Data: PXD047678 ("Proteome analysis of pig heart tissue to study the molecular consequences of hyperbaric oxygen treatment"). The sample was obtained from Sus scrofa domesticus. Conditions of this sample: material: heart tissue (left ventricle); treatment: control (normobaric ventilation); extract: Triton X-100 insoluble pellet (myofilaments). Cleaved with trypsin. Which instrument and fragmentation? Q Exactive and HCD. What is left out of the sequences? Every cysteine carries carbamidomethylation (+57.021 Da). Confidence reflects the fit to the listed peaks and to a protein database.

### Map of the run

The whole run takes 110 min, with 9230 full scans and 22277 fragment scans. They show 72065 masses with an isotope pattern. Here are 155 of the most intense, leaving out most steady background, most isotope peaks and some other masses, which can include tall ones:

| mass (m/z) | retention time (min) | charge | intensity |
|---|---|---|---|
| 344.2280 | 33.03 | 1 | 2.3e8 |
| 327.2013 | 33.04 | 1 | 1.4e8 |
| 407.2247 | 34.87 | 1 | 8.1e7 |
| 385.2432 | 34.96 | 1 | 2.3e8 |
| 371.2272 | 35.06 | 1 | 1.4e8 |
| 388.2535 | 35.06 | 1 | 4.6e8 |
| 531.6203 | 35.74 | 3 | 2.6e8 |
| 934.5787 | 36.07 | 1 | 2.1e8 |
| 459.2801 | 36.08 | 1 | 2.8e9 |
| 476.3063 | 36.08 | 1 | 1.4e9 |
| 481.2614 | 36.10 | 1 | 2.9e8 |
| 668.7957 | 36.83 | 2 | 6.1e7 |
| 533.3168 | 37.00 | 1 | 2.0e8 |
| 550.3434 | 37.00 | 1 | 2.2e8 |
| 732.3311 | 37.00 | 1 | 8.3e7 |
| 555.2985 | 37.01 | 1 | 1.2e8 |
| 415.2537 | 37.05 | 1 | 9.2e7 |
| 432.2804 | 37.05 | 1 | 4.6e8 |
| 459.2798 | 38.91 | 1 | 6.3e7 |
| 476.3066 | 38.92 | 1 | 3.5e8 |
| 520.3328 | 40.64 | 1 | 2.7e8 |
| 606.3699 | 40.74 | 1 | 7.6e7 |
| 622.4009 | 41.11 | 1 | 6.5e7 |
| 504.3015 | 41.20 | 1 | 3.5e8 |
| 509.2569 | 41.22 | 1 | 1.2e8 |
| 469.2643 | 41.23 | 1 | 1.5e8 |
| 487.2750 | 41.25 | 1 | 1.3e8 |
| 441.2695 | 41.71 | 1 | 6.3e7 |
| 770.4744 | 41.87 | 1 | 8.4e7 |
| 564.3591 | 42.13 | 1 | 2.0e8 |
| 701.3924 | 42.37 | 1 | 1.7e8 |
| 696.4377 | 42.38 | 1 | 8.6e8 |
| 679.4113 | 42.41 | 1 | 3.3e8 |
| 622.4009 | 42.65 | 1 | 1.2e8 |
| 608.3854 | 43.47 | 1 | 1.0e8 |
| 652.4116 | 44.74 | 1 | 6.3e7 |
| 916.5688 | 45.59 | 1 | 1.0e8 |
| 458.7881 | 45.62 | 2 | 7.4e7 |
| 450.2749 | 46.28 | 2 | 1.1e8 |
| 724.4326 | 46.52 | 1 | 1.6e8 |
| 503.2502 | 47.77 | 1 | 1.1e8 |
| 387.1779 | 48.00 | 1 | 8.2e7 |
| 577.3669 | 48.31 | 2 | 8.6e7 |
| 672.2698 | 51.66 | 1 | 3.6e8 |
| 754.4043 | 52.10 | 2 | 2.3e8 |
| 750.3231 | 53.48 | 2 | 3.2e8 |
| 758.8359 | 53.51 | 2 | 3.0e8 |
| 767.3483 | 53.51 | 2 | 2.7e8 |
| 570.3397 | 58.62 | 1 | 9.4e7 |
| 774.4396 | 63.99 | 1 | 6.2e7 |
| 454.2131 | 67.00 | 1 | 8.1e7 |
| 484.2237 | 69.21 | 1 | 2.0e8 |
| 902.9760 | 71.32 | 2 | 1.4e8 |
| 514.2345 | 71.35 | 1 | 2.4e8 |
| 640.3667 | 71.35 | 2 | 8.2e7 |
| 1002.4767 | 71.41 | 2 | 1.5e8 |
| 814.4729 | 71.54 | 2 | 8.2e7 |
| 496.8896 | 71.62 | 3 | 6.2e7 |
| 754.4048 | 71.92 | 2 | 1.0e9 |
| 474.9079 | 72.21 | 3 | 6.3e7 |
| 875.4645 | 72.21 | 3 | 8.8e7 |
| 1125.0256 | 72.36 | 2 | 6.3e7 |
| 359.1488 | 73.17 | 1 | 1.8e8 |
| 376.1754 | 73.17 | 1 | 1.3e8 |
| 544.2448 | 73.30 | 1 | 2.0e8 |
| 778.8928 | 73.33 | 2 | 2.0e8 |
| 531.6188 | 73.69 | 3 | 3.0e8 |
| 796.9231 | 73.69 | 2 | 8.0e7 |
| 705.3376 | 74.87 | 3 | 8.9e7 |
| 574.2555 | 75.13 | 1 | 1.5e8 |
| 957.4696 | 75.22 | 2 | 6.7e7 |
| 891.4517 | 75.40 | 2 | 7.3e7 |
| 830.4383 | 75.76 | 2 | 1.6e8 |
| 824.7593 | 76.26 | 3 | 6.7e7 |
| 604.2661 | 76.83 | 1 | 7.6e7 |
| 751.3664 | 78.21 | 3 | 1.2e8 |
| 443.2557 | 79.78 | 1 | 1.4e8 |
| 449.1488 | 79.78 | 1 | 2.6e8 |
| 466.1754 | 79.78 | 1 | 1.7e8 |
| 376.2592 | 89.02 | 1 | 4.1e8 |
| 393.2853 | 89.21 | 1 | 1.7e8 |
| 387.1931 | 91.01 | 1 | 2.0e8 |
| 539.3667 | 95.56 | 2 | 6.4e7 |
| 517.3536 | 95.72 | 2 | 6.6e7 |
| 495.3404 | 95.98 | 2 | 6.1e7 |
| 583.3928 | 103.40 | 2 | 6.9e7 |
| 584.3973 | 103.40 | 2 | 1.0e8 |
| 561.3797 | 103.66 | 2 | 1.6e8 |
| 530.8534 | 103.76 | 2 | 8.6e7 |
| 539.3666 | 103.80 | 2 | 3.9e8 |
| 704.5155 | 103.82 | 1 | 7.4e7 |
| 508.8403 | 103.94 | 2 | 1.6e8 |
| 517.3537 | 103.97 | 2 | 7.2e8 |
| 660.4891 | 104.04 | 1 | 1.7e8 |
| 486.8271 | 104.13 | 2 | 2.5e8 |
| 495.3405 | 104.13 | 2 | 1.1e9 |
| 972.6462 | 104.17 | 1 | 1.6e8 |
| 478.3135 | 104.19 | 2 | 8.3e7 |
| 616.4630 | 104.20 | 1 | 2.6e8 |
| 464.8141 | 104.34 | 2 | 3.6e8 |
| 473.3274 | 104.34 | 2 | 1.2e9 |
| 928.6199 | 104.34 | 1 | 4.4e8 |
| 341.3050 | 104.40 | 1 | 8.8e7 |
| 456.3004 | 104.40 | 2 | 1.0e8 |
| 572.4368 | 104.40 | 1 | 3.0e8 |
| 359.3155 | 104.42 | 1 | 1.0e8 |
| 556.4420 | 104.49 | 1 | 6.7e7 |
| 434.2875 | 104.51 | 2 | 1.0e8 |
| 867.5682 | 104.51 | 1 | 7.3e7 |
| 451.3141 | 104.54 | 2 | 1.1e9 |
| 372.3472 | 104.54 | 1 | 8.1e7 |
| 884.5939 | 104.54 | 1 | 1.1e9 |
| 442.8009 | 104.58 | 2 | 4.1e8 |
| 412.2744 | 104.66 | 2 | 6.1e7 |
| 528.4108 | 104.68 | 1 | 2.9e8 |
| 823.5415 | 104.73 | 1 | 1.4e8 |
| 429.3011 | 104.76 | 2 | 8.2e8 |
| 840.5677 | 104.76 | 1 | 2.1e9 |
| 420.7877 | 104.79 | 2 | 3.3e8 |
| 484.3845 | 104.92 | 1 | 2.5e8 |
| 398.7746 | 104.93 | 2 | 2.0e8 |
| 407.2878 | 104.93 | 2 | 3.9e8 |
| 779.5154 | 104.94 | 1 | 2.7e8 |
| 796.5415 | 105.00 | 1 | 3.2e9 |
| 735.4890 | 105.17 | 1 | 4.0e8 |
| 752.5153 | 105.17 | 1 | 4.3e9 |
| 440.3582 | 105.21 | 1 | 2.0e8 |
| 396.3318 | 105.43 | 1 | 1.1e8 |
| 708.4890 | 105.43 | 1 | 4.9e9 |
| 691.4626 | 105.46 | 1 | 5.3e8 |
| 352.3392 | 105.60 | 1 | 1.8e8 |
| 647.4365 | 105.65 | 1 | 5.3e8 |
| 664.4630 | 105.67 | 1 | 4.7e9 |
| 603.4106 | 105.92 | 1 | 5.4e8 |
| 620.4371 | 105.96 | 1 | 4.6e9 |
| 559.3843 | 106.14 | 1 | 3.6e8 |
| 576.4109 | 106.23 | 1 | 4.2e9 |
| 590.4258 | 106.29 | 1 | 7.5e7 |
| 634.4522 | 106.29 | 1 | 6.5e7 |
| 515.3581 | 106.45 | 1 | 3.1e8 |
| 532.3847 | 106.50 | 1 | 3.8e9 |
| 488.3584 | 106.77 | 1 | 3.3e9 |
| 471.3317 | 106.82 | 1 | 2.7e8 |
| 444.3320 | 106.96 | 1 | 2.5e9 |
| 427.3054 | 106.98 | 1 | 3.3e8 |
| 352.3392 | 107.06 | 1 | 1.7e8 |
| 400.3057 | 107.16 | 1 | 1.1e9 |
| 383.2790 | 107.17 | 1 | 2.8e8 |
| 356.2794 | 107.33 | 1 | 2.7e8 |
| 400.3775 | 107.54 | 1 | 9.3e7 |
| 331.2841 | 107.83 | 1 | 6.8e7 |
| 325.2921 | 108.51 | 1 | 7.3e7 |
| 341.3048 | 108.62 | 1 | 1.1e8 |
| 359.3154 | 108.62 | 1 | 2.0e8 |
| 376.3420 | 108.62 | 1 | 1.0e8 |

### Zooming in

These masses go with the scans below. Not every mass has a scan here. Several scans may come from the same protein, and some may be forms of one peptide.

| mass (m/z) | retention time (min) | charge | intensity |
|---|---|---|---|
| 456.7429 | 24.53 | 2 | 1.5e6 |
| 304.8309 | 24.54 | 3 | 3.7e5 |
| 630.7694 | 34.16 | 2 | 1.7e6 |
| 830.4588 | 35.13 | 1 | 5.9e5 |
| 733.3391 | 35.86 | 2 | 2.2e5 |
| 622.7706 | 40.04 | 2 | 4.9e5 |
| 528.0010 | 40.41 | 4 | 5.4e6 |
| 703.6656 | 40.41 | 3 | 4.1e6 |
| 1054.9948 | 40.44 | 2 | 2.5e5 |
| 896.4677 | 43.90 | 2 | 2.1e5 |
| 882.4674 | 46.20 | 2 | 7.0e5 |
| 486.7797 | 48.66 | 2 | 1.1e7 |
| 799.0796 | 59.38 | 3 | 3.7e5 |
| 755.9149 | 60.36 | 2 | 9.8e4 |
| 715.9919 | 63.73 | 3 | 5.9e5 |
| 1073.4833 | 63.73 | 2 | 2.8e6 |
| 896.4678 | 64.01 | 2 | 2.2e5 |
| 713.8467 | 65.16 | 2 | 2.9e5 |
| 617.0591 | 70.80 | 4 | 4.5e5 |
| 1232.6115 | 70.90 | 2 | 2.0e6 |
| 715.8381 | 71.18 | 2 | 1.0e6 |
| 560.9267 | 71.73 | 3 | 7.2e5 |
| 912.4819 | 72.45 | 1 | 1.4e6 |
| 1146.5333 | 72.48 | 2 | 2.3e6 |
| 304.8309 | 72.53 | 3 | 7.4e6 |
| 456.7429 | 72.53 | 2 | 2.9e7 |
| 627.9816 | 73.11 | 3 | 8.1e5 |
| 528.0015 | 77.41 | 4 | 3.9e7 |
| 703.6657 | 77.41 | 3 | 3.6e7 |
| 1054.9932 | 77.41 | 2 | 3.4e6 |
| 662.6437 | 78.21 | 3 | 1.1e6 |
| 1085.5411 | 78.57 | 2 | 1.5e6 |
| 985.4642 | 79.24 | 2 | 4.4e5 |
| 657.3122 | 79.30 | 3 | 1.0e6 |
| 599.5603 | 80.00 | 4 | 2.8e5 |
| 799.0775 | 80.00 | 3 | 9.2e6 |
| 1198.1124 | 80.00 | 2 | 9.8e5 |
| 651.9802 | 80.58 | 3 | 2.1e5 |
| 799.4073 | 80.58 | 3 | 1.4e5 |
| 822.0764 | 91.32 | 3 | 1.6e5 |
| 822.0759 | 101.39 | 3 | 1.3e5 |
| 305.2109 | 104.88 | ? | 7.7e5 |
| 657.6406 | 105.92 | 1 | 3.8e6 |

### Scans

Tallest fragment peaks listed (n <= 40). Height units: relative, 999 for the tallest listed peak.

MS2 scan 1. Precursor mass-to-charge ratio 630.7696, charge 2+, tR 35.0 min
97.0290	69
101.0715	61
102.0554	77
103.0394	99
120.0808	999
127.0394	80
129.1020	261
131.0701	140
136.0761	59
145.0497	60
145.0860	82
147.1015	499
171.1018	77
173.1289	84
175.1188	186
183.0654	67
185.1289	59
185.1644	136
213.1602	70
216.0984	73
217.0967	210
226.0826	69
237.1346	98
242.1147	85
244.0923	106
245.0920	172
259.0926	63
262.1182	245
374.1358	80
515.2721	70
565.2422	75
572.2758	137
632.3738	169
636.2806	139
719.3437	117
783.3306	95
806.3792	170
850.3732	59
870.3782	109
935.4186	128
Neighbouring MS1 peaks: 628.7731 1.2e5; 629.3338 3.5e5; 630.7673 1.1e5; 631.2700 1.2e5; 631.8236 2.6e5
Fragment annotation:
ion	m/z
y1	175.1188
y4	565.2422
y5	636.2806
y6	783.3306
y7	870.3782
b2	262.1182
y5-CH4SO	572.2758
y6-CH4SO	719.3437
y7-CH4SO	806.3792
y8-CH4SO	935.4186
b2-NH3	245.0920
b3-NH3	374.1358
imm. E	102.0554
imm. F	120.0808
Hits:
1) FNESFAEM[Oxidation]NR: confident, 99%
Source protein: Cytochrome c oxidase subunit 4 (COX4I1, A0A5G2QPD2)

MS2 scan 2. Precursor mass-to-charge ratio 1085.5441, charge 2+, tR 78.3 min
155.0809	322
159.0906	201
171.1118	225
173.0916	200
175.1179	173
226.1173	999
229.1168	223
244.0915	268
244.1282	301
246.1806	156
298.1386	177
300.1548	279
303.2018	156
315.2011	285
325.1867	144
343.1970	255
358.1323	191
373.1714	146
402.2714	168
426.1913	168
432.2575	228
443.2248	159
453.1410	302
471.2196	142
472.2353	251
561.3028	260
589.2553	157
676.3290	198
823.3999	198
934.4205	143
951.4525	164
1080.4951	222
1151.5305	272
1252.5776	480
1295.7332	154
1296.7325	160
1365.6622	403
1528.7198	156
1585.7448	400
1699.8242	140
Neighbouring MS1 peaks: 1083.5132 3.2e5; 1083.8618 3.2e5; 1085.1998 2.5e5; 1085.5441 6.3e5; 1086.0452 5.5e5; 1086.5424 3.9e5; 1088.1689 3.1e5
Fragment annotation:
ion	m/z
y2	246.1806
y3	432.2575
y4	561.3028
y5	676.3290
y6	823.3999
y7	951.4525
y8	1080.4951
y9	1151.5305
y10	1252.5776
y11	1365.6622
y12	1528.7198
y13	1585.7448
b2	173.0916
b3	244.1282
b4	343.1970
b5	472.2353
y7-NH3	934.4205
b2-H2O	155.0809
b3-H2O	226.1173
b4-H2O	325.1867
a4	315.2011
internal AV	171.1118
internal VE	229.1168
internal AVE	300.1548
imm. W	159.0906
Hits:
1) ATAVELGYLTAEQFDEWVK: confident, 99%
Source protein: Fumarate hydratase, mitochondrial (FH, P10173)

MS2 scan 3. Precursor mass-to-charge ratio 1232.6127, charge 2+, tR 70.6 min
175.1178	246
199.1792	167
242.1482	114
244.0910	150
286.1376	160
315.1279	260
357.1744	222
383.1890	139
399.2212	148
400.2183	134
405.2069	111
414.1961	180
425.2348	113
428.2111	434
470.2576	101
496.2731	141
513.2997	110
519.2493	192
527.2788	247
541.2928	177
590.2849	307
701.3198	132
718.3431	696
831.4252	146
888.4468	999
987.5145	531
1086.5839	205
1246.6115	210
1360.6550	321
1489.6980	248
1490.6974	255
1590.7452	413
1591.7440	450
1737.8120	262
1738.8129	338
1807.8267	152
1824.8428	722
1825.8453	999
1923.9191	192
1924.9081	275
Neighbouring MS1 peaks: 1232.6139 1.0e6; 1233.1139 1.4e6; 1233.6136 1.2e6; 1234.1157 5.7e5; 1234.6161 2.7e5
Fragment annotation:
ion	m/z
y1	175.1178
y3	405.2069
y4	519.2493
y5	590.2849
y6	718.3431
y7	831.4252
y8	888.4468
y9	987.5145
y10	1086.5839
y11	1246.6115
y12	1360.6550
y13	1489.6980
y14	1590.7452
y15	1737.8120
y16	1824.8428
y17	1923.9191
b4	399.2212
b5	470.2576
b6	541.2928
y6-NH3	701.3198
y16-NH3	1807.8267
a2	199.1792
a6	513.2997
internal IQ	242.1482
internal EN	244.0910
internal LGD	286.1376
internal GDAA	315.1279
internal LGDA	357.1744
y13 M+1	1490.6974
y14 M+1	1591.7440
y15 M+1	1738.8129
y16 M+1	1825.8453
y17 M+1	1924.9081
Hits:
1) LLGDAAVSFTENCVVGIQANTER: confident, 99%
Source protein: Fumarate hydratase, mitochondrial (FH, P10173)

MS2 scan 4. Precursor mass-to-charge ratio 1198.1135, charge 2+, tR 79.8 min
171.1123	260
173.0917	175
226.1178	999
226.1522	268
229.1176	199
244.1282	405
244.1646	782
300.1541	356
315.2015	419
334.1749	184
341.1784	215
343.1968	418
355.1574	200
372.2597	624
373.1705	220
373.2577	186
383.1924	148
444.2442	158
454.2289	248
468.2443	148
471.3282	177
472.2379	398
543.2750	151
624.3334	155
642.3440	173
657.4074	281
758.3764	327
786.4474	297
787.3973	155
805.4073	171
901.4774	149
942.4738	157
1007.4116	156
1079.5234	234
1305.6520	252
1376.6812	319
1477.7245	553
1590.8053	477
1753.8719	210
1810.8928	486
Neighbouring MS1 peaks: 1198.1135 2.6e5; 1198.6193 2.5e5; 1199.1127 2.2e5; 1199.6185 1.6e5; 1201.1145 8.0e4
Relative to scan 2, this peptide measures about 225.14 Da heavier. Shared peaks include that scan's b2, b3, b4 and b5. Shifted by that mass: that scan's y2 to 471.3282 (y4 here), y3 to 657.4074 (y5 here), y4 to 786.4474 (y6 here), y5 to 901.4774 (y7 here), y8 to 1305.6520 (y10 here).
Fragment annotation:
ion	m/z
y2	244.1646
y3	372.2597
y4	471.3282
y5	657.4074
y6	786.4474
y7	901.4774
y10	1305.6520
y11	1376.6812
y12	1477.7245
y13	1590.8053
y14	1753.8719
y15	1810.8928
b2	173.0917
b3	244.1282
b4	343.1968
b5	472.2379
b7	642.3440
b8	805.4073
y2-H2O	226.1522
b3-H2O	226.1178
b5-H2O	454.2289
b7-H2O	624.3334
b8-H2O	787.3973
a4	315.2015
a5	444.2442
internal AV	171.1123
internal VE	229.1176
internal AVE	300.1541
internal LGY	334.1749
Hits:
1) ATAVELGYLTAEQFDEWVKPK: confident, 99%
Source protein: Fumarate hydratase, mitochondrial (FH, P10173)

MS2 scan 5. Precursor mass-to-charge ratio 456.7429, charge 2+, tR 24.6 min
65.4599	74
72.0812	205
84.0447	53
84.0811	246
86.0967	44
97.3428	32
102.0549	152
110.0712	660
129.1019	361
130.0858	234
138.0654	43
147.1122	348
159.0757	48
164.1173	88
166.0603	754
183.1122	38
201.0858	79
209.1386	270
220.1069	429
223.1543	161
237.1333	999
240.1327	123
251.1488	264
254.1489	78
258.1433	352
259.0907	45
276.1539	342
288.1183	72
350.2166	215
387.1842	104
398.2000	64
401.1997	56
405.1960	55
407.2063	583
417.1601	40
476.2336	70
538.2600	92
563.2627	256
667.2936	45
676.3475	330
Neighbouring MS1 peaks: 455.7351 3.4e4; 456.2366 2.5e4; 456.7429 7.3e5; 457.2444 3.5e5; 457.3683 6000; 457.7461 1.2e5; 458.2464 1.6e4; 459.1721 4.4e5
Fragment annotation:
ion	m/z
y1	147.1122
y2	276.1539
y3	405.1960
y4	476.2336
y5	563.2627
y6	676.3475
y7++	407.2063
b2	237.1333
b3	350.2166
y1-H2O	129.1019
y1-NH3	130.0858
y2-H2O	258.1433
y3-H2O	387.1842
y7-H2O++	398.2000
a2	209.1386
internal SA	159.0757
internal AE	201.0858
internal HL-CO	223.1543
internal HL	251.1488
internal EE	259.0907
internal SAE	288.1183
internal LSAE	401.1997
internal SAEE	417.1601
imm. V	72.0812
imm. E-H2O	84.0447
imm. K-NH3	84.0811
imm. L/I	86.0967
imm. E	102.0549
imm. H	110.0712
Hits:
1) VHLSAEEK: confident, 99%
Source protein: Globin domain-containing protein (LOC100515788, A0A8D0K794)

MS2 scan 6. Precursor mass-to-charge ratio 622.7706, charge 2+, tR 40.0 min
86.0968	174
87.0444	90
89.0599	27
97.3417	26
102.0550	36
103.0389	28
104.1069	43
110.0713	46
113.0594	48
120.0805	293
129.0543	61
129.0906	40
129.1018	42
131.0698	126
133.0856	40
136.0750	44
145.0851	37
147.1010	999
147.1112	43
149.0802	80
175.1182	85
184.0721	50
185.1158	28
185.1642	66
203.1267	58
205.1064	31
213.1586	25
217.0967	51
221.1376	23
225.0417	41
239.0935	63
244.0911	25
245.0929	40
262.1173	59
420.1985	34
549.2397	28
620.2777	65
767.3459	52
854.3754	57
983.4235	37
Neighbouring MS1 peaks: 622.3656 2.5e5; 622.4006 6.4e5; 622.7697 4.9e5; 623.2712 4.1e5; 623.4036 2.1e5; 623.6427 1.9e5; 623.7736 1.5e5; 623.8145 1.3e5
Compared with scan 1, the neutral mass is about 16.00 Da lighter. Shared peaks include scan 1's b2 and y1. Shifted by that mass: that scan's y4 to 549.2397, y5 to 620.2777, y6 to 767.3459, y7 to 854.3754.
Fragment annotation:
ion	m/z
y1	175.1182
y3	420.1985
y4	549.2397
y5	620.2777
y6	767.3459
y7	854.3754
y8	983.4235
b2	262.1173
b2-NH3	245.0929
imm. E	102.0550
imm. F	120.0805
Hits:
1) FNESFAEMNR: confident, 99%
Source protein: Cytochrome c oxidase subunit 4 (COX4I1, A0A5G2QPD2)

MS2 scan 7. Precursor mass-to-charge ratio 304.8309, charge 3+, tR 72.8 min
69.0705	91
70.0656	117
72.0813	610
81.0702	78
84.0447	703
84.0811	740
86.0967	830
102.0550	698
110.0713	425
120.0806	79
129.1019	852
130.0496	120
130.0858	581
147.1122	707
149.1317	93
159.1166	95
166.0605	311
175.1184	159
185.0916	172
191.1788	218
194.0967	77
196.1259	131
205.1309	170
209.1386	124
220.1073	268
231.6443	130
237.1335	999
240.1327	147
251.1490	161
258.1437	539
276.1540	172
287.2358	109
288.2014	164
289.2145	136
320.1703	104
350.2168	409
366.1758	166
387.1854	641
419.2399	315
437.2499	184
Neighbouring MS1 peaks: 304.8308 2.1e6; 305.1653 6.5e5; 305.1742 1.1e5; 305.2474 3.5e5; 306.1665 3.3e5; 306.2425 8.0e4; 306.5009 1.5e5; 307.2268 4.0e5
The same neutral mass as scan 5, in a different charge state, but 48 min later. Recurring here: scan 5's b2, b3, y1 and y2.
Fragment annotation:
ion	m/z
y1	147.1122
y2	276.1540
b2	237.1335
b3	350.2168
b4	437.2499
y1-H2O	129.1019
y1-NH3	130.0858
y2-H2O	258.1437
y3-H2O	387.1854
y3-H2O++	194.0967
b4-H2O	419.2399
a2	209.1386
internal HL	251.1490
imm. V	72.0813
imm. E-H2O	84.0447
imm. K-NH3	84.0811
imm. L/I	86.0967
imm. E	102.0550
imm. H	110.0713
Hits:
1) VHLSAEEK: confident, 99%
Source protein: Globin domain-containing protein (LOC100515788, A0A8D0K794)

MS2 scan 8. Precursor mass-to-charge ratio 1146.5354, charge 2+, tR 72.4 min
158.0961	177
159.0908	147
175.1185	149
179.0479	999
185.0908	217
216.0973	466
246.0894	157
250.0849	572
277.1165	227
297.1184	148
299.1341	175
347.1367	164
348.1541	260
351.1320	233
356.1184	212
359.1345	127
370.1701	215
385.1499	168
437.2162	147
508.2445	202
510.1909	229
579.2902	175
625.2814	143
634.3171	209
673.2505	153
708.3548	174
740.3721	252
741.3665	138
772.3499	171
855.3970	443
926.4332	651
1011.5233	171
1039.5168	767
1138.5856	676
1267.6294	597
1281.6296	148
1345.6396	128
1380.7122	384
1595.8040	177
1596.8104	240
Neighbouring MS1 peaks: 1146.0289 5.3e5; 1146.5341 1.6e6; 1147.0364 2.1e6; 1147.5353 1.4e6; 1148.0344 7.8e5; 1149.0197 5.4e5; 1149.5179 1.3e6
Fragment annotation:
ion	m/z
y1	179.0479
y2	250.0849
y3	351.1320
b2	277.1165
b3	348.1541
b7	740.3721
b8	855.3970
b9	926.4332
b10	1039.5168
b11	1138.5856
b12	1267.6294
b12++	634.3171
b13	1380.7122
b16	1595.8040
a10	1011.5233
internal NT	216.0973
internal MN	246.0894
internal MNT	347.1367
internal HDAL	437.2162
b16 M+1	1596.8104
Hits:
1) FEALAAHDALVELSGAMNTTAC: confident, 99%
Source protein: Fumarate hydratase, mitochondrial (FH, P10173)

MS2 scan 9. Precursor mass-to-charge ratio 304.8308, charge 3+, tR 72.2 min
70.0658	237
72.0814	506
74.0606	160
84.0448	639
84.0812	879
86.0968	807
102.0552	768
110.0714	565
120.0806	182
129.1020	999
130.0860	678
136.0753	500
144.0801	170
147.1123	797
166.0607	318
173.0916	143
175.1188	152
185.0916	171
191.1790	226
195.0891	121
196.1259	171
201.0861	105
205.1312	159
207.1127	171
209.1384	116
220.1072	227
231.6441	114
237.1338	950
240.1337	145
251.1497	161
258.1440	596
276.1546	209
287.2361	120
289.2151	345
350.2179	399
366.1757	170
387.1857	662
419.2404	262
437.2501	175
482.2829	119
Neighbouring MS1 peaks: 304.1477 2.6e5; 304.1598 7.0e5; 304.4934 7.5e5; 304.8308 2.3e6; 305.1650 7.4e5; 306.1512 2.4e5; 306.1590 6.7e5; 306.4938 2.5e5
Same precursor as scan 7. Shared peaks include scan 7's b2, b3, b4, y1 and y2.
Fragment annotation:
ion	m/z
y1	147.1123
y1++	74.0606
y2	276.1546
b2	237.1338
b3	350.2179
b4	437.2501
y1-H2O	129.1020
y1-NH3	130.0860
y2-H2O	258.1440
y3-H2O	387.1857
b4-H2O	419.2404
a2	209.1384
internal AE-CO	173.0916
internal AE	201.0861
internal HL	251.1497
imm. V	72.0814
imm. E-H2O	84.0448
imm. K-NH3	84.0812
imm. L/I	86.0968
imm. E	102.0552
imm. H	110.0714
Hits:
1) VHLSAEEK: confident, 99%
Source protein: Globin domain-containing protein (LOC100515788, A0A8D0K794)

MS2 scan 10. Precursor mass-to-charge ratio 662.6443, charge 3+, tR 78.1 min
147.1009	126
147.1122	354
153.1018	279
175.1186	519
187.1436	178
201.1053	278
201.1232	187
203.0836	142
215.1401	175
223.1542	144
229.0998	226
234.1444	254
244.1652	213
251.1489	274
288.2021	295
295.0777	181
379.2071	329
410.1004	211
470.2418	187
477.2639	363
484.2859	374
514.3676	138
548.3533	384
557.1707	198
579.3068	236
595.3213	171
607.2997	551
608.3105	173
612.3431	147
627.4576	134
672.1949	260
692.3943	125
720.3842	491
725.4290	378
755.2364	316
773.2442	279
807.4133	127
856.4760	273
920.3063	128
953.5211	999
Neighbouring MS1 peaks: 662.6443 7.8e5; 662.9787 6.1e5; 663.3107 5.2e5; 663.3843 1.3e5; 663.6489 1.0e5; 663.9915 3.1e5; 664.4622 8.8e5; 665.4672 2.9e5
Fragment annotation:
ion	m/z
y1	147.1122
y2	234.1444
y4	484.2859
y5	612.3431
y6	725.4290
y7	856.4760
y8	953.5211
y8++	477.2639
b2	295.0777
b3	410.1004
b4	557.1707
b5	672.1949
b6	773.2442
b7	920.3063
y5-NH3	595.3213
b6-H2O	755.2364
internal PM-CO	201.1053
internal IS	201.1232
internal HI-CO	223.1542
internal PM	229.0998
internal HI	251.1489
internal LQH	379.2071
internal PMLQ	470.2418
internal PMLQH	607.2997
internal PMLQHI	720.3842
Hits:
1) M[Oxidation]M[Oxidation]DFDTFLPMLQHISK: confident, 99%
Source protein: Myosin light chain 3 (MYL3, A0A8D1E7N7)

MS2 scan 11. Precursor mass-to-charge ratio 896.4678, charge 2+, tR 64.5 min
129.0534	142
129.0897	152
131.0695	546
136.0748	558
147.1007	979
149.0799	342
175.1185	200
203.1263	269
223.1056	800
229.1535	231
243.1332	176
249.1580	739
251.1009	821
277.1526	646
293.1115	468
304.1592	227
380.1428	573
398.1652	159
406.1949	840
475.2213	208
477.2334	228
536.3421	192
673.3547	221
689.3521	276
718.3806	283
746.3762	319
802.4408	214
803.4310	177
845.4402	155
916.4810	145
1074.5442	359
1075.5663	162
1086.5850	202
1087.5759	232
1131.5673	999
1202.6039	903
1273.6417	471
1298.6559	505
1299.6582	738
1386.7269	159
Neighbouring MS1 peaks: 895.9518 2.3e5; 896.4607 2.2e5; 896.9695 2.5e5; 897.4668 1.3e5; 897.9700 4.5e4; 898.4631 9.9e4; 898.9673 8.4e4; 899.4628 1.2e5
Fragment annotation: none made
Hits: no reliable match

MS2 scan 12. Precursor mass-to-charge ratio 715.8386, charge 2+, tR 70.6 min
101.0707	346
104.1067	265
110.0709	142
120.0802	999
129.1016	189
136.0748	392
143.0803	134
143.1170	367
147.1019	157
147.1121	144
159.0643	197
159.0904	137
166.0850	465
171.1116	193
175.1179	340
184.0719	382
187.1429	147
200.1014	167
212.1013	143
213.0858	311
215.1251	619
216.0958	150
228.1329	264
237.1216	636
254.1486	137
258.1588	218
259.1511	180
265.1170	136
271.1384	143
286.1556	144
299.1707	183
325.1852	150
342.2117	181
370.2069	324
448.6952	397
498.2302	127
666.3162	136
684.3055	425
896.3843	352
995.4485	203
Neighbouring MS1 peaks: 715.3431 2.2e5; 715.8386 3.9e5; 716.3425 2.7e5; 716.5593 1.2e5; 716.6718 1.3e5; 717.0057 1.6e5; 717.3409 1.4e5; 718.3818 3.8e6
Fragment annotation:
ion	m/z
y1	166.0850
y2	237.1216
b2	171.1116
b6	684.3055
b8	896.3843
b8++	448.6952
b9	995.4485
b9++	498.2302
a2	143.1170
internal AA	143.0803
internal QA	200.1014
internal NP	212.1013
internal PD	213.0858
internal VQ	228.1329
internal QAA	271.1384
internal VQA	299.1707
internal VQAA	370.2069
imm. Q	101.0707
imm. H	110.0709
imm. F	120.0802
Hits:
1) LGHDFNPDVQAAF: confident, 99%
Source protein: Globin domain-containing protein (LOC100515788, A0A8D0K794)

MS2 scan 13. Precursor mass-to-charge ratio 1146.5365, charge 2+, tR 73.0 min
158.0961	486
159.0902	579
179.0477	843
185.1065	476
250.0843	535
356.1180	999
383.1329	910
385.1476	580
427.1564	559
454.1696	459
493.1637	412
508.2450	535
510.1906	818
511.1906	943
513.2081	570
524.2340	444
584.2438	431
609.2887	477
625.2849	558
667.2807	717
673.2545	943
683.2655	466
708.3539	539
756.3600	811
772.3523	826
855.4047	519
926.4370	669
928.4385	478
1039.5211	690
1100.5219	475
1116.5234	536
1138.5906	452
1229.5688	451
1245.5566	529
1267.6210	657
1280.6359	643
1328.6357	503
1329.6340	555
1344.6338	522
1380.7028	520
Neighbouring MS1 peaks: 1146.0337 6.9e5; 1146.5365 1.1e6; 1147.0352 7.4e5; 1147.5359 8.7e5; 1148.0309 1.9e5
The same precursor as scan 8. The peaks in common include scan 8's b8, b9, b10, b11, b12, b13, y1 and y2.
Fragment annotation:
ion	m/z
y1	179.0477
y2	250.0843
b8	855.4047
b9	926.4370
b10	1039.5211
b11	1138.5906
b12	1267.6210
b13	1380.7028
Hits:
1) FEALAAHDALVELSGAMNTTAC: fairly confident, 90%
Source protein: Fumarate hydratase, mitochondrial (FH, P10173)

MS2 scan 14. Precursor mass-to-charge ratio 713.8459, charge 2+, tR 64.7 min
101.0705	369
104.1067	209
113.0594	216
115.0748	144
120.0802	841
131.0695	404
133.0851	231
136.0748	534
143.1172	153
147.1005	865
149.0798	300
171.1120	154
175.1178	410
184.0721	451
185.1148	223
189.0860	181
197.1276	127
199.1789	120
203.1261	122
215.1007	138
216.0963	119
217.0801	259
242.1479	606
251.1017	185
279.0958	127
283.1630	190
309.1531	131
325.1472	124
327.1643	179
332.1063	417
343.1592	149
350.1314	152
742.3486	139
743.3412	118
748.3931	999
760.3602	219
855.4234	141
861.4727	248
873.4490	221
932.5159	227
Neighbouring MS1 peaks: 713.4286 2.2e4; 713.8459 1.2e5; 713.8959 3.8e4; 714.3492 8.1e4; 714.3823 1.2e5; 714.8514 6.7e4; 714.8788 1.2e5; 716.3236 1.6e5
Fragment annotation:
ion	m/z
y1	175.1178
y6	748.3931
y7	861.4727
y8	932.5159
b2	217.0801
b3	332.1063
a2	189.0860
internal DYA	350.1314
imm. Y	136.0748
Hits:
1) SEDYALPVYVDR: confident, 99%
Source protein: Cytochrome c oxidase subunit 4 (COX4I1, A0A5G2QPD2)

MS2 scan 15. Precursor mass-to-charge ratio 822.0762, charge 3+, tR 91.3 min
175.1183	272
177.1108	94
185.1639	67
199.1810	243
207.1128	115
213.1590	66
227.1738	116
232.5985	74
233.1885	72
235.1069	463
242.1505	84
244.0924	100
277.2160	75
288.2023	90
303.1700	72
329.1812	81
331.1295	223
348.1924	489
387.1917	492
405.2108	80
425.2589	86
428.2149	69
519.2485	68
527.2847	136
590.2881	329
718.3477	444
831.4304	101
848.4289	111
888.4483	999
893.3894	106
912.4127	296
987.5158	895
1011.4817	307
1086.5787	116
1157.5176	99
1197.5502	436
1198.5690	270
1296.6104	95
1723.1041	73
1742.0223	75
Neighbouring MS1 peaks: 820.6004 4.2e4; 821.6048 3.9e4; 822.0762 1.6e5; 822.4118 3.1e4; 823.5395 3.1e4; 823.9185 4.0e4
The same neutral mass as scan 3, at another charge, but 21 min later. Recurring here: that scan's y3, y4, y5, y6, y7, y8, y9 and y10.
Fragment annotation:
ion	m/z
y1	175.1183
y3	405.2108
y4	519.2485
y5	590.2881
y6	718.3477
y7	831.4304
y8	888.4483
y9	987.5158
y10	1086.5787
b2	227.1738
y3-H2O	387.1917
a2	199.1810
internal SF-CO	207.1128
internal SF	235.1069
internal IQ	242.1505
internal EN	244.0924
internal AAVS	329.1812
Hits:
1) LLGDAAVSFTENCVVGIQANTER: fairly confident, 90%
Source protein: Fumarate hydratase, mitochondrial (FH, P10173)

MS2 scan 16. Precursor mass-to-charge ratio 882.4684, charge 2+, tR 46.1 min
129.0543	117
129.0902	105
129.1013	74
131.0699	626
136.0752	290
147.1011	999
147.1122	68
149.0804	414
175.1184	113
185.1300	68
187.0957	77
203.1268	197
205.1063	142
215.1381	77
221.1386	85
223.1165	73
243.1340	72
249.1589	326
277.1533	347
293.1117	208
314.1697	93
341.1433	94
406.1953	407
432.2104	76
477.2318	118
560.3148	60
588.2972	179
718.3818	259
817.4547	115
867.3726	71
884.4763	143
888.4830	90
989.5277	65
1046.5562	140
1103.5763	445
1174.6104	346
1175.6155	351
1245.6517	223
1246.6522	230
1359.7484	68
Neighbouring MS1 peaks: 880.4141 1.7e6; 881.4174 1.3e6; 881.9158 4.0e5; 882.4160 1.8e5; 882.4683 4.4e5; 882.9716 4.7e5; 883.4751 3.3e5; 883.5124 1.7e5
Fragment annotation:
ion	m/z
y1	175.1184
y5	560.3148
y8	817.4547
y9	888.4830
y10	989.5277
y13	1174.6104
y14	1245.6517
b2	277.1533
b3	406.1953
b7	718.3818
b11	1046.5562
b12	1103.5763
a2	249.1589
internal LA	185.1300
internal EL-CO	215.1381
internal EL	243.1340
internal YE	293.1117
internal ELA	314.1697
internal YELA	477.2318
imm. Y	136.0752
y13 M+1	1175.6155
y14 M+1	1246.6522
Hits:
1) IYELAAGGTAVGTGLNTR: confident, 99%
Source protein: Fumarate hydratase, mitochondrial (FH, P10173)

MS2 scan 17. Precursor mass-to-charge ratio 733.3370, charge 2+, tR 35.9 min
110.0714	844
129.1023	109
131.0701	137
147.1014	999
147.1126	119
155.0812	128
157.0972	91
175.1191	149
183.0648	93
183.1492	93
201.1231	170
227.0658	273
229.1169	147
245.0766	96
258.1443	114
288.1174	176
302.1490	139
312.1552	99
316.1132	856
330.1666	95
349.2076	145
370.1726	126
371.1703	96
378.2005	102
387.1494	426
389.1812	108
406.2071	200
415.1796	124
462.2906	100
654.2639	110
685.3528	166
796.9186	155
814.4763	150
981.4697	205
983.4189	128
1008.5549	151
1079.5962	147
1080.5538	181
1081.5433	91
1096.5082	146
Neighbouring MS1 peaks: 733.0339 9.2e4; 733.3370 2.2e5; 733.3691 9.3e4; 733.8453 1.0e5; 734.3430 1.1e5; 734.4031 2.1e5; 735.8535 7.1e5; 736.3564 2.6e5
Fragment annotation:
ion	m/z
y3	370.1726
b2	201.1231
b3	330.1666
b8	983.4189
b9	1096.5082
b3-H2O	312.1552
imm. H	110.0714
Hits:
1) LSELHCDQLHVD: tentative, 40%
Source protein: Globin domain-containing protein (LOC100515788, A0A8D0K794), if the peptide is right

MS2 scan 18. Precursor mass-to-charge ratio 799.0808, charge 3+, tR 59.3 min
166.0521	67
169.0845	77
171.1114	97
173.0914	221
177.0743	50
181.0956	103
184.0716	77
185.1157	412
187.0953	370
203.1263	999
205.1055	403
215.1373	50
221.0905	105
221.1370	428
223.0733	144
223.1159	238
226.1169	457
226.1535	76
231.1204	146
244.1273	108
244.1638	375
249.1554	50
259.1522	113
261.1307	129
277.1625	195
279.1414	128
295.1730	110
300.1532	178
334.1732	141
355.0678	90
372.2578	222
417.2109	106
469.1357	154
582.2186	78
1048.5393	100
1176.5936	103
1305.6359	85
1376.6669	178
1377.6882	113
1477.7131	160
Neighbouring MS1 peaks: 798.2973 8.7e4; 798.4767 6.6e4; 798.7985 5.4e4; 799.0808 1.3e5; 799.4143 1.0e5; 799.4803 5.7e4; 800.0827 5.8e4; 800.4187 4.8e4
Same neutral mass as scan 4, in a different charge state, but 21 min earlier. Recurring here: scan 4's b2, b3, y2, y3, y10, y11 and y12.
Fragment annotation:
ion	m/z
y2	244.1638
y3	372.2578
y8	1048.5393
y9	1176.5936
y10	1305.6359
y11	1376.6669
y12	1477.7131
b2	173.0914
b3	244.1273
y2-H2O	226.1535
b3-H2O	226.1169
internal AVE	300.1532
internal LGY	334.1732
Hits:
1) ATAVELGYLTAEQFDEWVKPK: fairly confident, 90%
Source protein: Fumarate hydratase, mitochondrial (FH, P10173)

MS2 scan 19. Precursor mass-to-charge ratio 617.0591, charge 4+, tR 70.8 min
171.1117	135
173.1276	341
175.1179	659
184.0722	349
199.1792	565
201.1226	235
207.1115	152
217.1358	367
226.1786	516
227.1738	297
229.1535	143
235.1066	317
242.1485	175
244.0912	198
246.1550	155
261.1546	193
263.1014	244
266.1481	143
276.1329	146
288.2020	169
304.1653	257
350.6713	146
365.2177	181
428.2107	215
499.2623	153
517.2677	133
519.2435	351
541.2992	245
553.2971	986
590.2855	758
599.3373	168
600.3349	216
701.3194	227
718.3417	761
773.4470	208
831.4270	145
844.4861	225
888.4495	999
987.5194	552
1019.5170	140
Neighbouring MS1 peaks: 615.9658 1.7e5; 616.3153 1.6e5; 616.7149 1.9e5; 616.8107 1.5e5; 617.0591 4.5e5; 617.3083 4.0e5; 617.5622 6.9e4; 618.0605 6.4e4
Fragment annotation:
ion	m/z
y1	175.1179
y4	519.2435
y5	590.2855
y6	718.3417
y7	831.4270
y8	888.4495
y9	987.5194
b2	227.1738
b6	541.2992
y6-NH3	701.3194
y6-H2O++	350.6713
a2	199.1792
internal LG	171.1117
internal SF-CO	207.1115
internal SF	235.1066
internal IQ	242.1485
internal EN	244.0912
Hits:
1) LLGDAAVSFTENCVVGIQANTER isolated at M+1: fairly confident, 85%
Source protein: Fumarate hydratase, mitochondrial (FH, P10173)

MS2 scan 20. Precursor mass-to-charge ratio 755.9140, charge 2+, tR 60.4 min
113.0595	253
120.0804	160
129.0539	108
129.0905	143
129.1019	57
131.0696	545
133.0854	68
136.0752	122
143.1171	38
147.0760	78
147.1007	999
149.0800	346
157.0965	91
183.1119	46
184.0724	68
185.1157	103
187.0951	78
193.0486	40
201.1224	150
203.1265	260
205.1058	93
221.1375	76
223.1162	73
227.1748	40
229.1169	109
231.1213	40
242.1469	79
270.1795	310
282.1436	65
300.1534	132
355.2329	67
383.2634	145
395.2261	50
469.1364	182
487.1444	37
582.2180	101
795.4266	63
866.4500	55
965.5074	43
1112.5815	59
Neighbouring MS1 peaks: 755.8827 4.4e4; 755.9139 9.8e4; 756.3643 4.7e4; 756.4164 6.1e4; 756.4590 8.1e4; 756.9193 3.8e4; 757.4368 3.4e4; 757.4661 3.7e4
Fragment annotation:
ion	m/z
y3	395.2261
y7	795.4266
y8	866.4500
y9	965.5074
y10	1112.5815
b2	229.1169
b3	300.1534
y1-H2O	129.1019
b3-H2O	282.1436
a2	201.1224
imm. F	120.0804
Hits:
1) EVAVFVAASELFTK: fairly confident, 90%
Source protein: hydroxymethylglutaryl-CoA lyase (HMGCL, I3LIL5)

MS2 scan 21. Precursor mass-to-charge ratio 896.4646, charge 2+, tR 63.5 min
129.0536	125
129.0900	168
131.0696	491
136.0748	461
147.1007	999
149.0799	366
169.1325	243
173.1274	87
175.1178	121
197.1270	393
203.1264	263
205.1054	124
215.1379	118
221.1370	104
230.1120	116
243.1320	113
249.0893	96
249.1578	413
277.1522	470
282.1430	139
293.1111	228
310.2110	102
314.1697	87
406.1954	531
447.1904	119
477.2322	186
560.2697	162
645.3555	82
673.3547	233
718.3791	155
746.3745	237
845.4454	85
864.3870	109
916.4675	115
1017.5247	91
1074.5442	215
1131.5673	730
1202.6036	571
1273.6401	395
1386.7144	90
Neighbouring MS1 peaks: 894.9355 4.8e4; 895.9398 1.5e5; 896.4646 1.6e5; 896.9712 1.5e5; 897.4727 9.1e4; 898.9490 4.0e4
Fragment annotation:
ion	m/z
y1	175.1178
y7	746.3745
y8	845.4454
y10	1017.5247
y11	1074.5442
y12	1131.5673
y13	1202.6036
y14	1273.6401
y15	1386.7144
b2	277.1522
b3	406.1954
b7	718.3791
a2	249.1578
internal EL-CO	215.1379
internal GTA	230.1120
internal EL	243.1320
internal YE	293.1111
internal ELA	314.1697
internal YELA	477.2322
imm. Y	136.0748
Hits:
1) IYELAAGGTAVGTGLNT[Formyl]R: tentative, 45%
2) IYELAAGGTAVGT[Formyl]GLNTR: tentative, 40%
The site of the modification is ambiguous.
Source protein: Fumarate hydratase, mitochondrial (FH, P10173)

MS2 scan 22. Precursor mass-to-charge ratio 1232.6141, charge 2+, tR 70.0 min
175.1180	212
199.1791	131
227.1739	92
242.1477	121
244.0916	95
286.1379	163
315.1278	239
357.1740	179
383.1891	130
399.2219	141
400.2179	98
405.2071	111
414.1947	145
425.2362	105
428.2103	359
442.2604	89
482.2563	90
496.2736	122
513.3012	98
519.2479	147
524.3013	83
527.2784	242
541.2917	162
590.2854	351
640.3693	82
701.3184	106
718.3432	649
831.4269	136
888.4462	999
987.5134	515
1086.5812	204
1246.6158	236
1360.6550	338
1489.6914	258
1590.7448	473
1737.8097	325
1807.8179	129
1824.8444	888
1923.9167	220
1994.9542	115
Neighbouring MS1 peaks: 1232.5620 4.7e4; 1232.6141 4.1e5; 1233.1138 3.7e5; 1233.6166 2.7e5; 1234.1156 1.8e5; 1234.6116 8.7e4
Same precursor as scan 3. The peaks in common include that scan's y10, y11, y12, y13, y14, y15, y16 and y17.
Fragment annotation:
ion	m/z
y1	175.1180
y3	405.2071
y4	519.2479
y5	590.2854
y6	718.3432
y7	831.4269
y8	888.4462
y9	987.5134
y10	1086.5812
y11	1246.6158
y12	1360.6550
y13	1489.6914
y14	1590.7448
y15	1737.8097
y16	1824.8444
y17	1923.9167
y18	1994.9542
b2	227.1739
b4	399.2219
b6	541.2917
b7	640.3693
y6-NH3	701.3184
y16-NH3	1807.8179
a2	199.1791
a6	513.3012
internal IQ	242.1477
internal EN	244.0916
internal LGD	286.1379
internal GDAA	315.1278
internal LGDA	357.1740
Hits:
1) LLGDAAVSFTENCVVGIQANTER: confident, 99%
Source protein: Fumarate hydratase, mitochondrial (FH, P10173)

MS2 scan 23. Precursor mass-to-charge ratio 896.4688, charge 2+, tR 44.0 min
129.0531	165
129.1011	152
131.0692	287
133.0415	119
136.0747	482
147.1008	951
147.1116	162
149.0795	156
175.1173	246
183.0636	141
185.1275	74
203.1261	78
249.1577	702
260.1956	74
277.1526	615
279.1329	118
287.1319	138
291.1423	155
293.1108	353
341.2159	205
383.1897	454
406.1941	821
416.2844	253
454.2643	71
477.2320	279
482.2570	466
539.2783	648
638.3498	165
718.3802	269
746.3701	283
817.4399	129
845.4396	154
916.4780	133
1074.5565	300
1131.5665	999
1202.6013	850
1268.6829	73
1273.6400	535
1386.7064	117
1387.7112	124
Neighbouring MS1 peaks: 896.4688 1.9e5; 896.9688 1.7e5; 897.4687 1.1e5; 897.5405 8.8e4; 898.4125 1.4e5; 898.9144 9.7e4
Fragment annotation: none made
Hits: no peptide assigned

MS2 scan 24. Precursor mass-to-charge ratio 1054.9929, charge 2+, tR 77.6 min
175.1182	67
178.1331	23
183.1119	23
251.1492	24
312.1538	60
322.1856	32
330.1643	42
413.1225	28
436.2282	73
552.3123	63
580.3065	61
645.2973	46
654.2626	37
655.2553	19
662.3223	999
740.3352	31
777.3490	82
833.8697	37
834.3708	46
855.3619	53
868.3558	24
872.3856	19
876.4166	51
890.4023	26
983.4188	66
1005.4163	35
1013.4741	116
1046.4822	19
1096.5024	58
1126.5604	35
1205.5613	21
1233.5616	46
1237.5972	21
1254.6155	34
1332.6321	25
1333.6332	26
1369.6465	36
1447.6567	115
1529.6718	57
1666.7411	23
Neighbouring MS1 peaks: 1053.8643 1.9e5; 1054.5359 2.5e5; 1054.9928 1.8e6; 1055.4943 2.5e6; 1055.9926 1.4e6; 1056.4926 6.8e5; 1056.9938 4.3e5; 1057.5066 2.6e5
Fragment annotation:
ion	m/z
y1	175.1182
y2	322.1856
y3	436.2282
y5	662.3223
y6	777.3490
y7	876.4166
y8	1013.4741
y9	1126.5604
y10	1254.6155
y11	1369.6465
y12	1529.6718
y13	1666.7411
y13++	833.8697
y14++	890.4023
b3	330.1643
b5	580.3065
b6	740.3352
b7	855.3619
b8	983.4188
b9	1096.5024
b10	1233.5616
b11	1332.6321
b12	1447.6567
y5-NH3	645.2973
y10-NH3	1237.5972
b2-H2O	183.1119
b3-H2O	312.1538
a5	552.3123
a10	1205.5613
parent-NH3++	1046.4822
internal LH	251.1492
internal HCD	413.1225
y13++ M+1	834.3708
b11 M+1	1333.6332
Hits:
1) LSELHCDQLHVDPENFR: confident, 99%
Source protein: Globin domain-containing protein (LOC100515788, A0A8D0K794)

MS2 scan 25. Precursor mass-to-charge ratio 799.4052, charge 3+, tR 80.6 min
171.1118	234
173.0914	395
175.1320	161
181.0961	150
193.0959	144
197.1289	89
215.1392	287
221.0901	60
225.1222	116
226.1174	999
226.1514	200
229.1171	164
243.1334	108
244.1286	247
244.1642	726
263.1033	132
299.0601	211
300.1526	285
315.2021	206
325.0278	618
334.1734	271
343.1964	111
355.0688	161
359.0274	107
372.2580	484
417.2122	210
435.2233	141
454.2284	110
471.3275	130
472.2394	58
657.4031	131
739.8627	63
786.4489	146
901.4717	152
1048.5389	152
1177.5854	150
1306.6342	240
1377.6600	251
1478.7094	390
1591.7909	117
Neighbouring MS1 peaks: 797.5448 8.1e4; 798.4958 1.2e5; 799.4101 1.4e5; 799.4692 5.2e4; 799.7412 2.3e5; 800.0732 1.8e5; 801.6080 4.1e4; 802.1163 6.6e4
Against scan 18, this peptide measures about 0.97 Da heavier. Shared peaks include scan 18's b2, b3, y2, y3 and y8. Moved by the same mass: scan 18's y9 to 1177.5854, y10 to 1306.6342, y11 to 1377.6600, y12 to 1478.7094.
Fragment annotation:
ion	m/z
y2	244.1642
y3	372.2580
y4	471.3275
y5	657.4031
y6	786.4489
y7	901.4717
y8	1048.5389
y9	1177.5854
y10	1306.6342
y11	1377.6600
y12	1478.7094
y12++	739.8627
y13	1591.7909
b2	173.0914
b3	244.1286
b4	343.1964
b5	472.2394
b3-H2O	226.1174
b5-H2O	454.2284
a4	315.2021
internal AV	171.1118
internal GY-CO	193.0959
internal LT-H2O	197.1289
internal LT	215.1392
internal GY	221.0901
internal EL-H2O	225.1222
internal VE	229.1171
internal EL	243.1334
internal FD	263.1033
internal AVE	300.1526
internal LGY	334.1734
internal GYLT	435.2233
Hits:
1) ATAVELGYLTAEQ[Deamidated]FDEWVKPK: confident, 99%
Source protein: Fumarate hydratase, mitochondrial (FH, P10173)

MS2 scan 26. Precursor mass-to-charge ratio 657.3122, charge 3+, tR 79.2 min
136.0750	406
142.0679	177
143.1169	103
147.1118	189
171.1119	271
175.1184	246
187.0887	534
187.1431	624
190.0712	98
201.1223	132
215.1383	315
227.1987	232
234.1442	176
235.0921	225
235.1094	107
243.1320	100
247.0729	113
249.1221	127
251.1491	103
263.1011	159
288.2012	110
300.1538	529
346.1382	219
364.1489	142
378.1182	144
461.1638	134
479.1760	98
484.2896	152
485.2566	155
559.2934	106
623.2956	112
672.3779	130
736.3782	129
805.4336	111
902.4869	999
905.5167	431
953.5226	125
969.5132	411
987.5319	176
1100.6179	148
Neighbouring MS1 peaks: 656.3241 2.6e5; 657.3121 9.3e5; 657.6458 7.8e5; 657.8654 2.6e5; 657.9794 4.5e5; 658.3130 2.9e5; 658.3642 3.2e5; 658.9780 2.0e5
Compared with scan 10, the neutral mass is about 16.00 Da lighter. Shared peaks include that scan's y1, y2 and y4.
Fragment annotation:
ion	m/z
y1	147.1118
y2	234.1442
y4	484.2896
y8	969.5132
y8++	485.2566
b3	378.1182
y8-CH4SO	905.5167
a2	235.0921
Hits:
1) MMDFDTFLPM[Oxidation]LQHISK: fairly confident, 90%
Source protein: Myosin light chain 3 (MYL3, A0A8D1E7N7)

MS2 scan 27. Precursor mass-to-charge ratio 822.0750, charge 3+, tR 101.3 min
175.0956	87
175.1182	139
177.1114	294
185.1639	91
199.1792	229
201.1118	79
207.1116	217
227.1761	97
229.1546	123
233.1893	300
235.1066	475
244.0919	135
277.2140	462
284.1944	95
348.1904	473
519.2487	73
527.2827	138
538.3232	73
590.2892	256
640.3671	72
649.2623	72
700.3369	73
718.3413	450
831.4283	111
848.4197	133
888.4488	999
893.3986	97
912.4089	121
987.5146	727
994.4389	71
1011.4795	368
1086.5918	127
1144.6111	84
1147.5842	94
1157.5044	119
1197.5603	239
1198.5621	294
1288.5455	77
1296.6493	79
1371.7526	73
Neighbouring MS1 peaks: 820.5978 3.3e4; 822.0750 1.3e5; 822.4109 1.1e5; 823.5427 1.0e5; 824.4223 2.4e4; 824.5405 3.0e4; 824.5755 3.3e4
Same precursor as scan 15, but 10 min later. Recurring here: scan 15's y1, y4, y5, y6, y7, y8, y9 and y10.
Fragment annotation:
ion	m/z
y1	175.1182
y4	519.2487
y5	590.2892
y6	718.3413
y7	831.4283
y8	888.4488
y9	987.5146
y10	1086.5918
b2	227.1761
b3	284.1944
b7	640.3671
y6-H2O	700.3369
a2	199.1792
internal SF-CO	207.1116
internal SF	235.1066
internal EN	244.0919
Hits:
1) LLGDAAVSFTENCVVGIQANTER: confident, 99%
Source protein: Fumarate hydratase, mitochondrial (FH, P10173)

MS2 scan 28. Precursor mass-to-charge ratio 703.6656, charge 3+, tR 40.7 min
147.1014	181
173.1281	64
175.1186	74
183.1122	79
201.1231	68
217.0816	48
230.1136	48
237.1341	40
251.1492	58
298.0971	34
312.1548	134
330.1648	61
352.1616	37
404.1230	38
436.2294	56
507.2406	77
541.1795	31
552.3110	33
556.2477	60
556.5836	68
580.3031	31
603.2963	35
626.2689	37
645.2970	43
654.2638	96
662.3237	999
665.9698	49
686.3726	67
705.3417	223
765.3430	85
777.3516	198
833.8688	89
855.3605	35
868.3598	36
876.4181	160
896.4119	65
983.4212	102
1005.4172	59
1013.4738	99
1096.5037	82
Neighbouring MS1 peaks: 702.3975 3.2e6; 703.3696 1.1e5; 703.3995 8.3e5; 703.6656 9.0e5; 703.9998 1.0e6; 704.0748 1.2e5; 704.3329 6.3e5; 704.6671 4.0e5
Same neutral mass as scan 24, in a different charge state, but 37 min earlier. The peaks in common include scan 24's b9, y1, y3, y5, y6, y7, y8 and y13++.
Fragment annotation:
ion	m/z
y1	175.1186
y3	436.2294
y5	662.3237
y6	777.3516
y7	876.4181
y8	1013.4738
y8++	507.2406
y12++	765.3430
y13++	833.8688
y16+++	665.9698
b2	201.1231
b3	330.1648
b5	580.3031
b7	855.3605
b8	983.4212
b9	1096.5037
y5-NH3	645.2970
b2-H2O	183.1122
b3-H2O	312.1548
a2	173.1281
a5	552.3110
internal SE	217.0816
internal HV	237.1341
internal LH	251.1492
internal HC	298.0971
internal HVD	352.1616
internal CDQ	404.1230
internal HCDQ	541.1795
Hits:
1) LSELHCDQLHVDPENFR: confident, 99%
Source protein: Globin domain-containing protein (LOC100515788, A0A8D0K794)

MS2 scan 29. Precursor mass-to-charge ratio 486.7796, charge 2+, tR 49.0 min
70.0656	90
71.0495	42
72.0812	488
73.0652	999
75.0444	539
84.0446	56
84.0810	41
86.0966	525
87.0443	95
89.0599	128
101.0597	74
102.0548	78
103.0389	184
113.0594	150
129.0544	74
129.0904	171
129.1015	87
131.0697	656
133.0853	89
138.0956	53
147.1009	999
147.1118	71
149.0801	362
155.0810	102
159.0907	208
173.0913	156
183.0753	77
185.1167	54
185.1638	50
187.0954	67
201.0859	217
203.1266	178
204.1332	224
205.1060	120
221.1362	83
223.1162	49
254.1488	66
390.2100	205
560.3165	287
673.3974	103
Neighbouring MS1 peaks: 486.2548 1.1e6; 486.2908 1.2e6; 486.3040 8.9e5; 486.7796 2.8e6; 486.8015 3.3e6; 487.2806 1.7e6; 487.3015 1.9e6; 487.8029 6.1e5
Fragment annotation:
ion	m/z
y1	147.1118
y2	204.1332
y3	390.2100
y5	560.3165
y6	673.3974
b2	201.0859
y1-H2O	129.1015
b2-H2O	183.0753
a1	102.0548
a2	173.0913
imm. V	72.0812
imm. E-H2O	84.0446
imm. K-NH3	84.0810
imm. L/I	86.0966
imm. W	159.0907
Hits:
1) EAVLGLWGK: confident, 99%
Source protein: Globin domain-containing protein (LOC100515788, A0A8D0K794)

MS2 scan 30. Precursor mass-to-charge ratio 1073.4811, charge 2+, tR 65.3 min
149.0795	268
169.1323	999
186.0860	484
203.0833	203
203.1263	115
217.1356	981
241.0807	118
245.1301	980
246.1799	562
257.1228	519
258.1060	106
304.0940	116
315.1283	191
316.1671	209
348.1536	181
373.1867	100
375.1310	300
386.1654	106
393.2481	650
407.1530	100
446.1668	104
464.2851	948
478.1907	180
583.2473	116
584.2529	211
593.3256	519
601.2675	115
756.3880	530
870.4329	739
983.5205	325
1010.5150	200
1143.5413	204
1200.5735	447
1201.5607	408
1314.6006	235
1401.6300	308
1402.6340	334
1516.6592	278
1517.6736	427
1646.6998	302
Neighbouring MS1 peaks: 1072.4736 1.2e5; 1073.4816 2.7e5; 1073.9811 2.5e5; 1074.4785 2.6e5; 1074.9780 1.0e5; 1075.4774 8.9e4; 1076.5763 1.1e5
Fragment annotation:
ion	m/z
y2	246.1799
y3	393.2481
y4	464.2851
y5	593.3256
y6	756.3880
y7	870.4329
y8	983.5205
y9	1143.5413
y10	1200.5735
y11	1314.6006
y12	1401.6300
y13	1516.6592
b2	245.1301
b3	316.1671
b4	373.1867
a2	217.1356
internal GQ	186.0860
internal MA	203.0833
internal AGQ	257.1228
internal QE	258.1060
internal GQE	315.1283
internal EAF	348.1536
internal AGQE	386.1654
internal NYE	407.1530
internal NYEA	478.1907
y12 M+1	1402.6340
y13 M+1	1517.6736
Hits:
1) LMAGQEDSNGCINYEAFVK: confident, 99%
Source protein: Myosin light chain 3 (MYL3, A0A8D1E7N7)

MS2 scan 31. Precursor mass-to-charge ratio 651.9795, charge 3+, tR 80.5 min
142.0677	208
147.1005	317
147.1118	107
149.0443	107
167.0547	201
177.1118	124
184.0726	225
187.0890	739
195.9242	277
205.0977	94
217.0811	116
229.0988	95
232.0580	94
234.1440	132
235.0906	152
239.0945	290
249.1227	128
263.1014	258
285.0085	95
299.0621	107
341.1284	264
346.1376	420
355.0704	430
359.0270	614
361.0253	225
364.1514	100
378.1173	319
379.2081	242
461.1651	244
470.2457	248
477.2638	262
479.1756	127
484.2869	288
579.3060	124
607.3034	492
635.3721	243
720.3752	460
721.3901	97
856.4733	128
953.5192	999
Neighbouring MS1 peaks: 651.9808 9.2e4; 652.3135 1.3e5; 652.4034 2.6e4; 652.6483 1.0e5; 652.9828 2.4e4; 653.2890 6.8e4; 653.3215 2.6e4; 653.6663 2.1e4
Compared with scan 26, this peptide measures about 16.00 Da lighter. Recurring here: that scan's b3, y1, y2 and y4. Shifted by that mass, divided by the ion's charge: scan 26's y8 to 953.5192, y8++ to 477.2638.
Fragment annotation:
ion	m/z
y1	147.1118
y2	234.1440
y4	484.2869
y7	856.4733
y8	953.5192
y8++	477.2638
b3	378.1173
a2	235.0906
internal FDT-H2O	346.1376
internal FDT	364.1514
internal LQH	379.2081
internal DFDT	479.1756
internal PMLQH	607.3034
Hits:
1) MMDFDTFLPMLQHISK: fairly confident, 90%
Source protein: Myosin light chain 3 (MYL3, A0A8D1E7N7)

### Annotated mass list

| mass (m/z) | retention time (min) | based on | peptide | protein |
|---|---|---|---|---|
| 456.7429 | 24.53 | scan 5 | VHLSAEEK | Globin domain-containing protein (A0A8D0K794) |
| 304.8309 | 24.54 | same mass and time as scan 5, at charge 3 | VHLSAEEK | Globin domain-containing protein (A0A8D0K794) |
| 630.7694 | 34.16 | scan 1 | FNESFAEM[Oxidation]NR | COX4I1 |
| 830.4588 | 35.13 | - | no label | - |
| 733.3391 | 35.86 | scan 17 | LSELHCDQLHVD (only a guess) | Globin domain-containing protein (A0A8D0K794), if the peptide is right |
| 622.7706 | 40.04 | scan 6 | FNESFAEMNR | COX4I1 |
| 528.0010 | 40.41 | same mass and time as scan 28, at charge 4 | LSELHCDQLHVDPENFR | Globin domain-containing protein (A0A8D0K794) |
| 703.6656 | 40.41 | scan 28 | LSELHCDQLHVDPENFR | Globin domain-containing protein (A0A8D0K794) |
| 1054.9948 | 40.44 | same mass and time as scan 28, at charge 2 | LSELHCDQLHVDPENFR | Globin domain-containing protein (A0A8D0K794) |
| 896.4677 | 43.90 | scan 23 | no label | - |
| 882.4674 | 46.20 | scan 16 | IYELAAGGTAVGTGLNTR | FH |
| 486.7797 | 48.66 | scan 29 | EAVLGLWGK | Globin domain-containing protein (A0A8D0K794) |
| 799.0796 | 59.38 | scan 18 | ATAVELGYLTAEQFDEWVKPK | FH |
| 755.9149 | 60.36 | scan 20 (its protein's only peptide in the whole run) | EVAVFVAASELFTK | HMGCL (rests on one peptide) |
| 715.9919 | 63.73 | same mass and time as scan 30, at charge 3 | LMAGQEDSNGCINYEAFVK | MYL3 |
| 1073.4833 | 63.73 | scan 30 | LMAGQEDSNGCINYEAFVK | MYL3 |
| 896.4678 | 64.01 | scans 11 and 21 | IYELAAGGTAVGTGLNT[Formyl]R (site uncertain) | FH |
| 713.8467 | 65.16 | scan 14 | SEDYALPVYVDR | COX4I1 |
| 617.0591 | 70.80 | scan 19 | LLGDAAVSFTENCVVGIQANTER isolated at M+1 | FH |
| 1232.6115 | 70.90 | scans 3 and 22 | LLGDAAVSFTENCVVGIQANTER | FH |
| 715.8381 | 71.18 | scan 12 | LGHDFNPDVQAAF | Globin domain-containing protein (A0A8D0K794) |
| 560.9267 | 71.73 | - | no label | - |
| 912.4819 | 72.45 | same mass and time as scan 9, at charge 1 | VHLSAEEK | Globin domain-containing protein (A0A8D0K794) |
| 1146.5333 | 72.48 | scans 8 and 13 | FEALAAHDALVELSGAMNTTAC | FH |
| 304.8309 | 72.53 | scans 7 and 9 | VHLSAEEK | Globin domain-containing protein (A0A8D0K794) |
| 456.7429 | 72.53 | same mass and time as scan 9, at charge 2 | VHLSAEEK | Globin domain-containing protein (A0A8D0K794) |
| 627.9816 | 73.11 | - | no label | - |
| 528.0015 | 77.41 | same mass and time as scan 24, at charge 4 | LSELHCDQLHVDPENFR | Globin domain-containing protein (A0A8D0K794) |
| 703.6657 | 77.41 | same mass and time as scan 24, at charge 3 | LSELHCDQLHVDPENFR | Globin domain-containing protein (A0A8D0K794) |
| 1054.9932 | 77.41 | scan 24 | LSELHCDQLHVDPENFR | Globin domain-containing protein (A0A8D0K794) |
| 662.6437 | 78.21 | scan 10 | M[Oxidation]M[Oxidation]DFDTFLPMLQHISK | MYL3 |
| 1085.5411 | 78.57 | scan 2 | ATAVELGYLTAEQFDEWVK | FH |
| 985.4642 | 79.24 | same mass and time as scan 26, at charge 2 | MMDFDTFLPM[Oxidation]LQHISK | MYL3 |
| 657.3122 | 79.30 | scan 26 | MMDFDTFLPM[Oxidation]LQHISK | MYL3 |
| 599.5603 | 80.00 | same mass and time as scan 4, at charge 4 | ATAVELGYLTAEQFDEWVKPK | FH |
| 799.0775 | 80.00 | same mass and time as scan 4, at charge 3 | ATAVELGYLTAEQFDEWVKPK | FH |
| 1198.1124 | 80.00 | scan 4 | ATAVELGYLTAEQFDEWVKPK | FH |
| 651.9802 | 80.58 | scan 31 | MMDFDTFLPMLQHISK | MYL3 |
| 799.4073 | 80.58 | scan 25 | ATAVELGYLTAEQ[Deamidated]FDEWVKPK | FH |
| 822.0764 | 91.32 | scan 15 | LLGDAAVSFTENCVVGIQANTER | FH |
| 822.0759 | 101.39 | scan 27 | LLGDAAVSFTENCVVGIQANTER | FH |
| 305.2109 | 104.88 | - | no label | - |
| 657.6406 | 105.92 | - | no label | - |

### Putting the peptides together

- Scans 1, 6 and 14: 2 peptides of Cytochrome c oxidase subunit 4 (COX4I1, A0A5G2QPD2). These scans cover residues 64-75 and 120-129 of its 203 residues.
- Scans 2, 3, 4, 8, 13, 15, 16, 18, 19, 21, 22, 25 and 27: 5 peptides of Fumarate hydratase, mitochondrial (FH, P10173). These scans cover residues 271-288, 314-335, 424-446 and 486-506 of its 512 residues.
- Scans 5, 7, 9, 12, 24, 28 and 29: 4 peptides of Globin domain-containing protein (LOC100515788, A0A8D0K794). These scans cover residues 84-100, 171-187 and 201-213 of its 229 residues. Scan 17 may belong here too.
- Scans 10, 26, 30 and 31: 2 peptides of Myosin light chain 3 (MYL3, A0A8D1E7N7). These scans cover residues 151-166 and 215-233 of its 238 residues.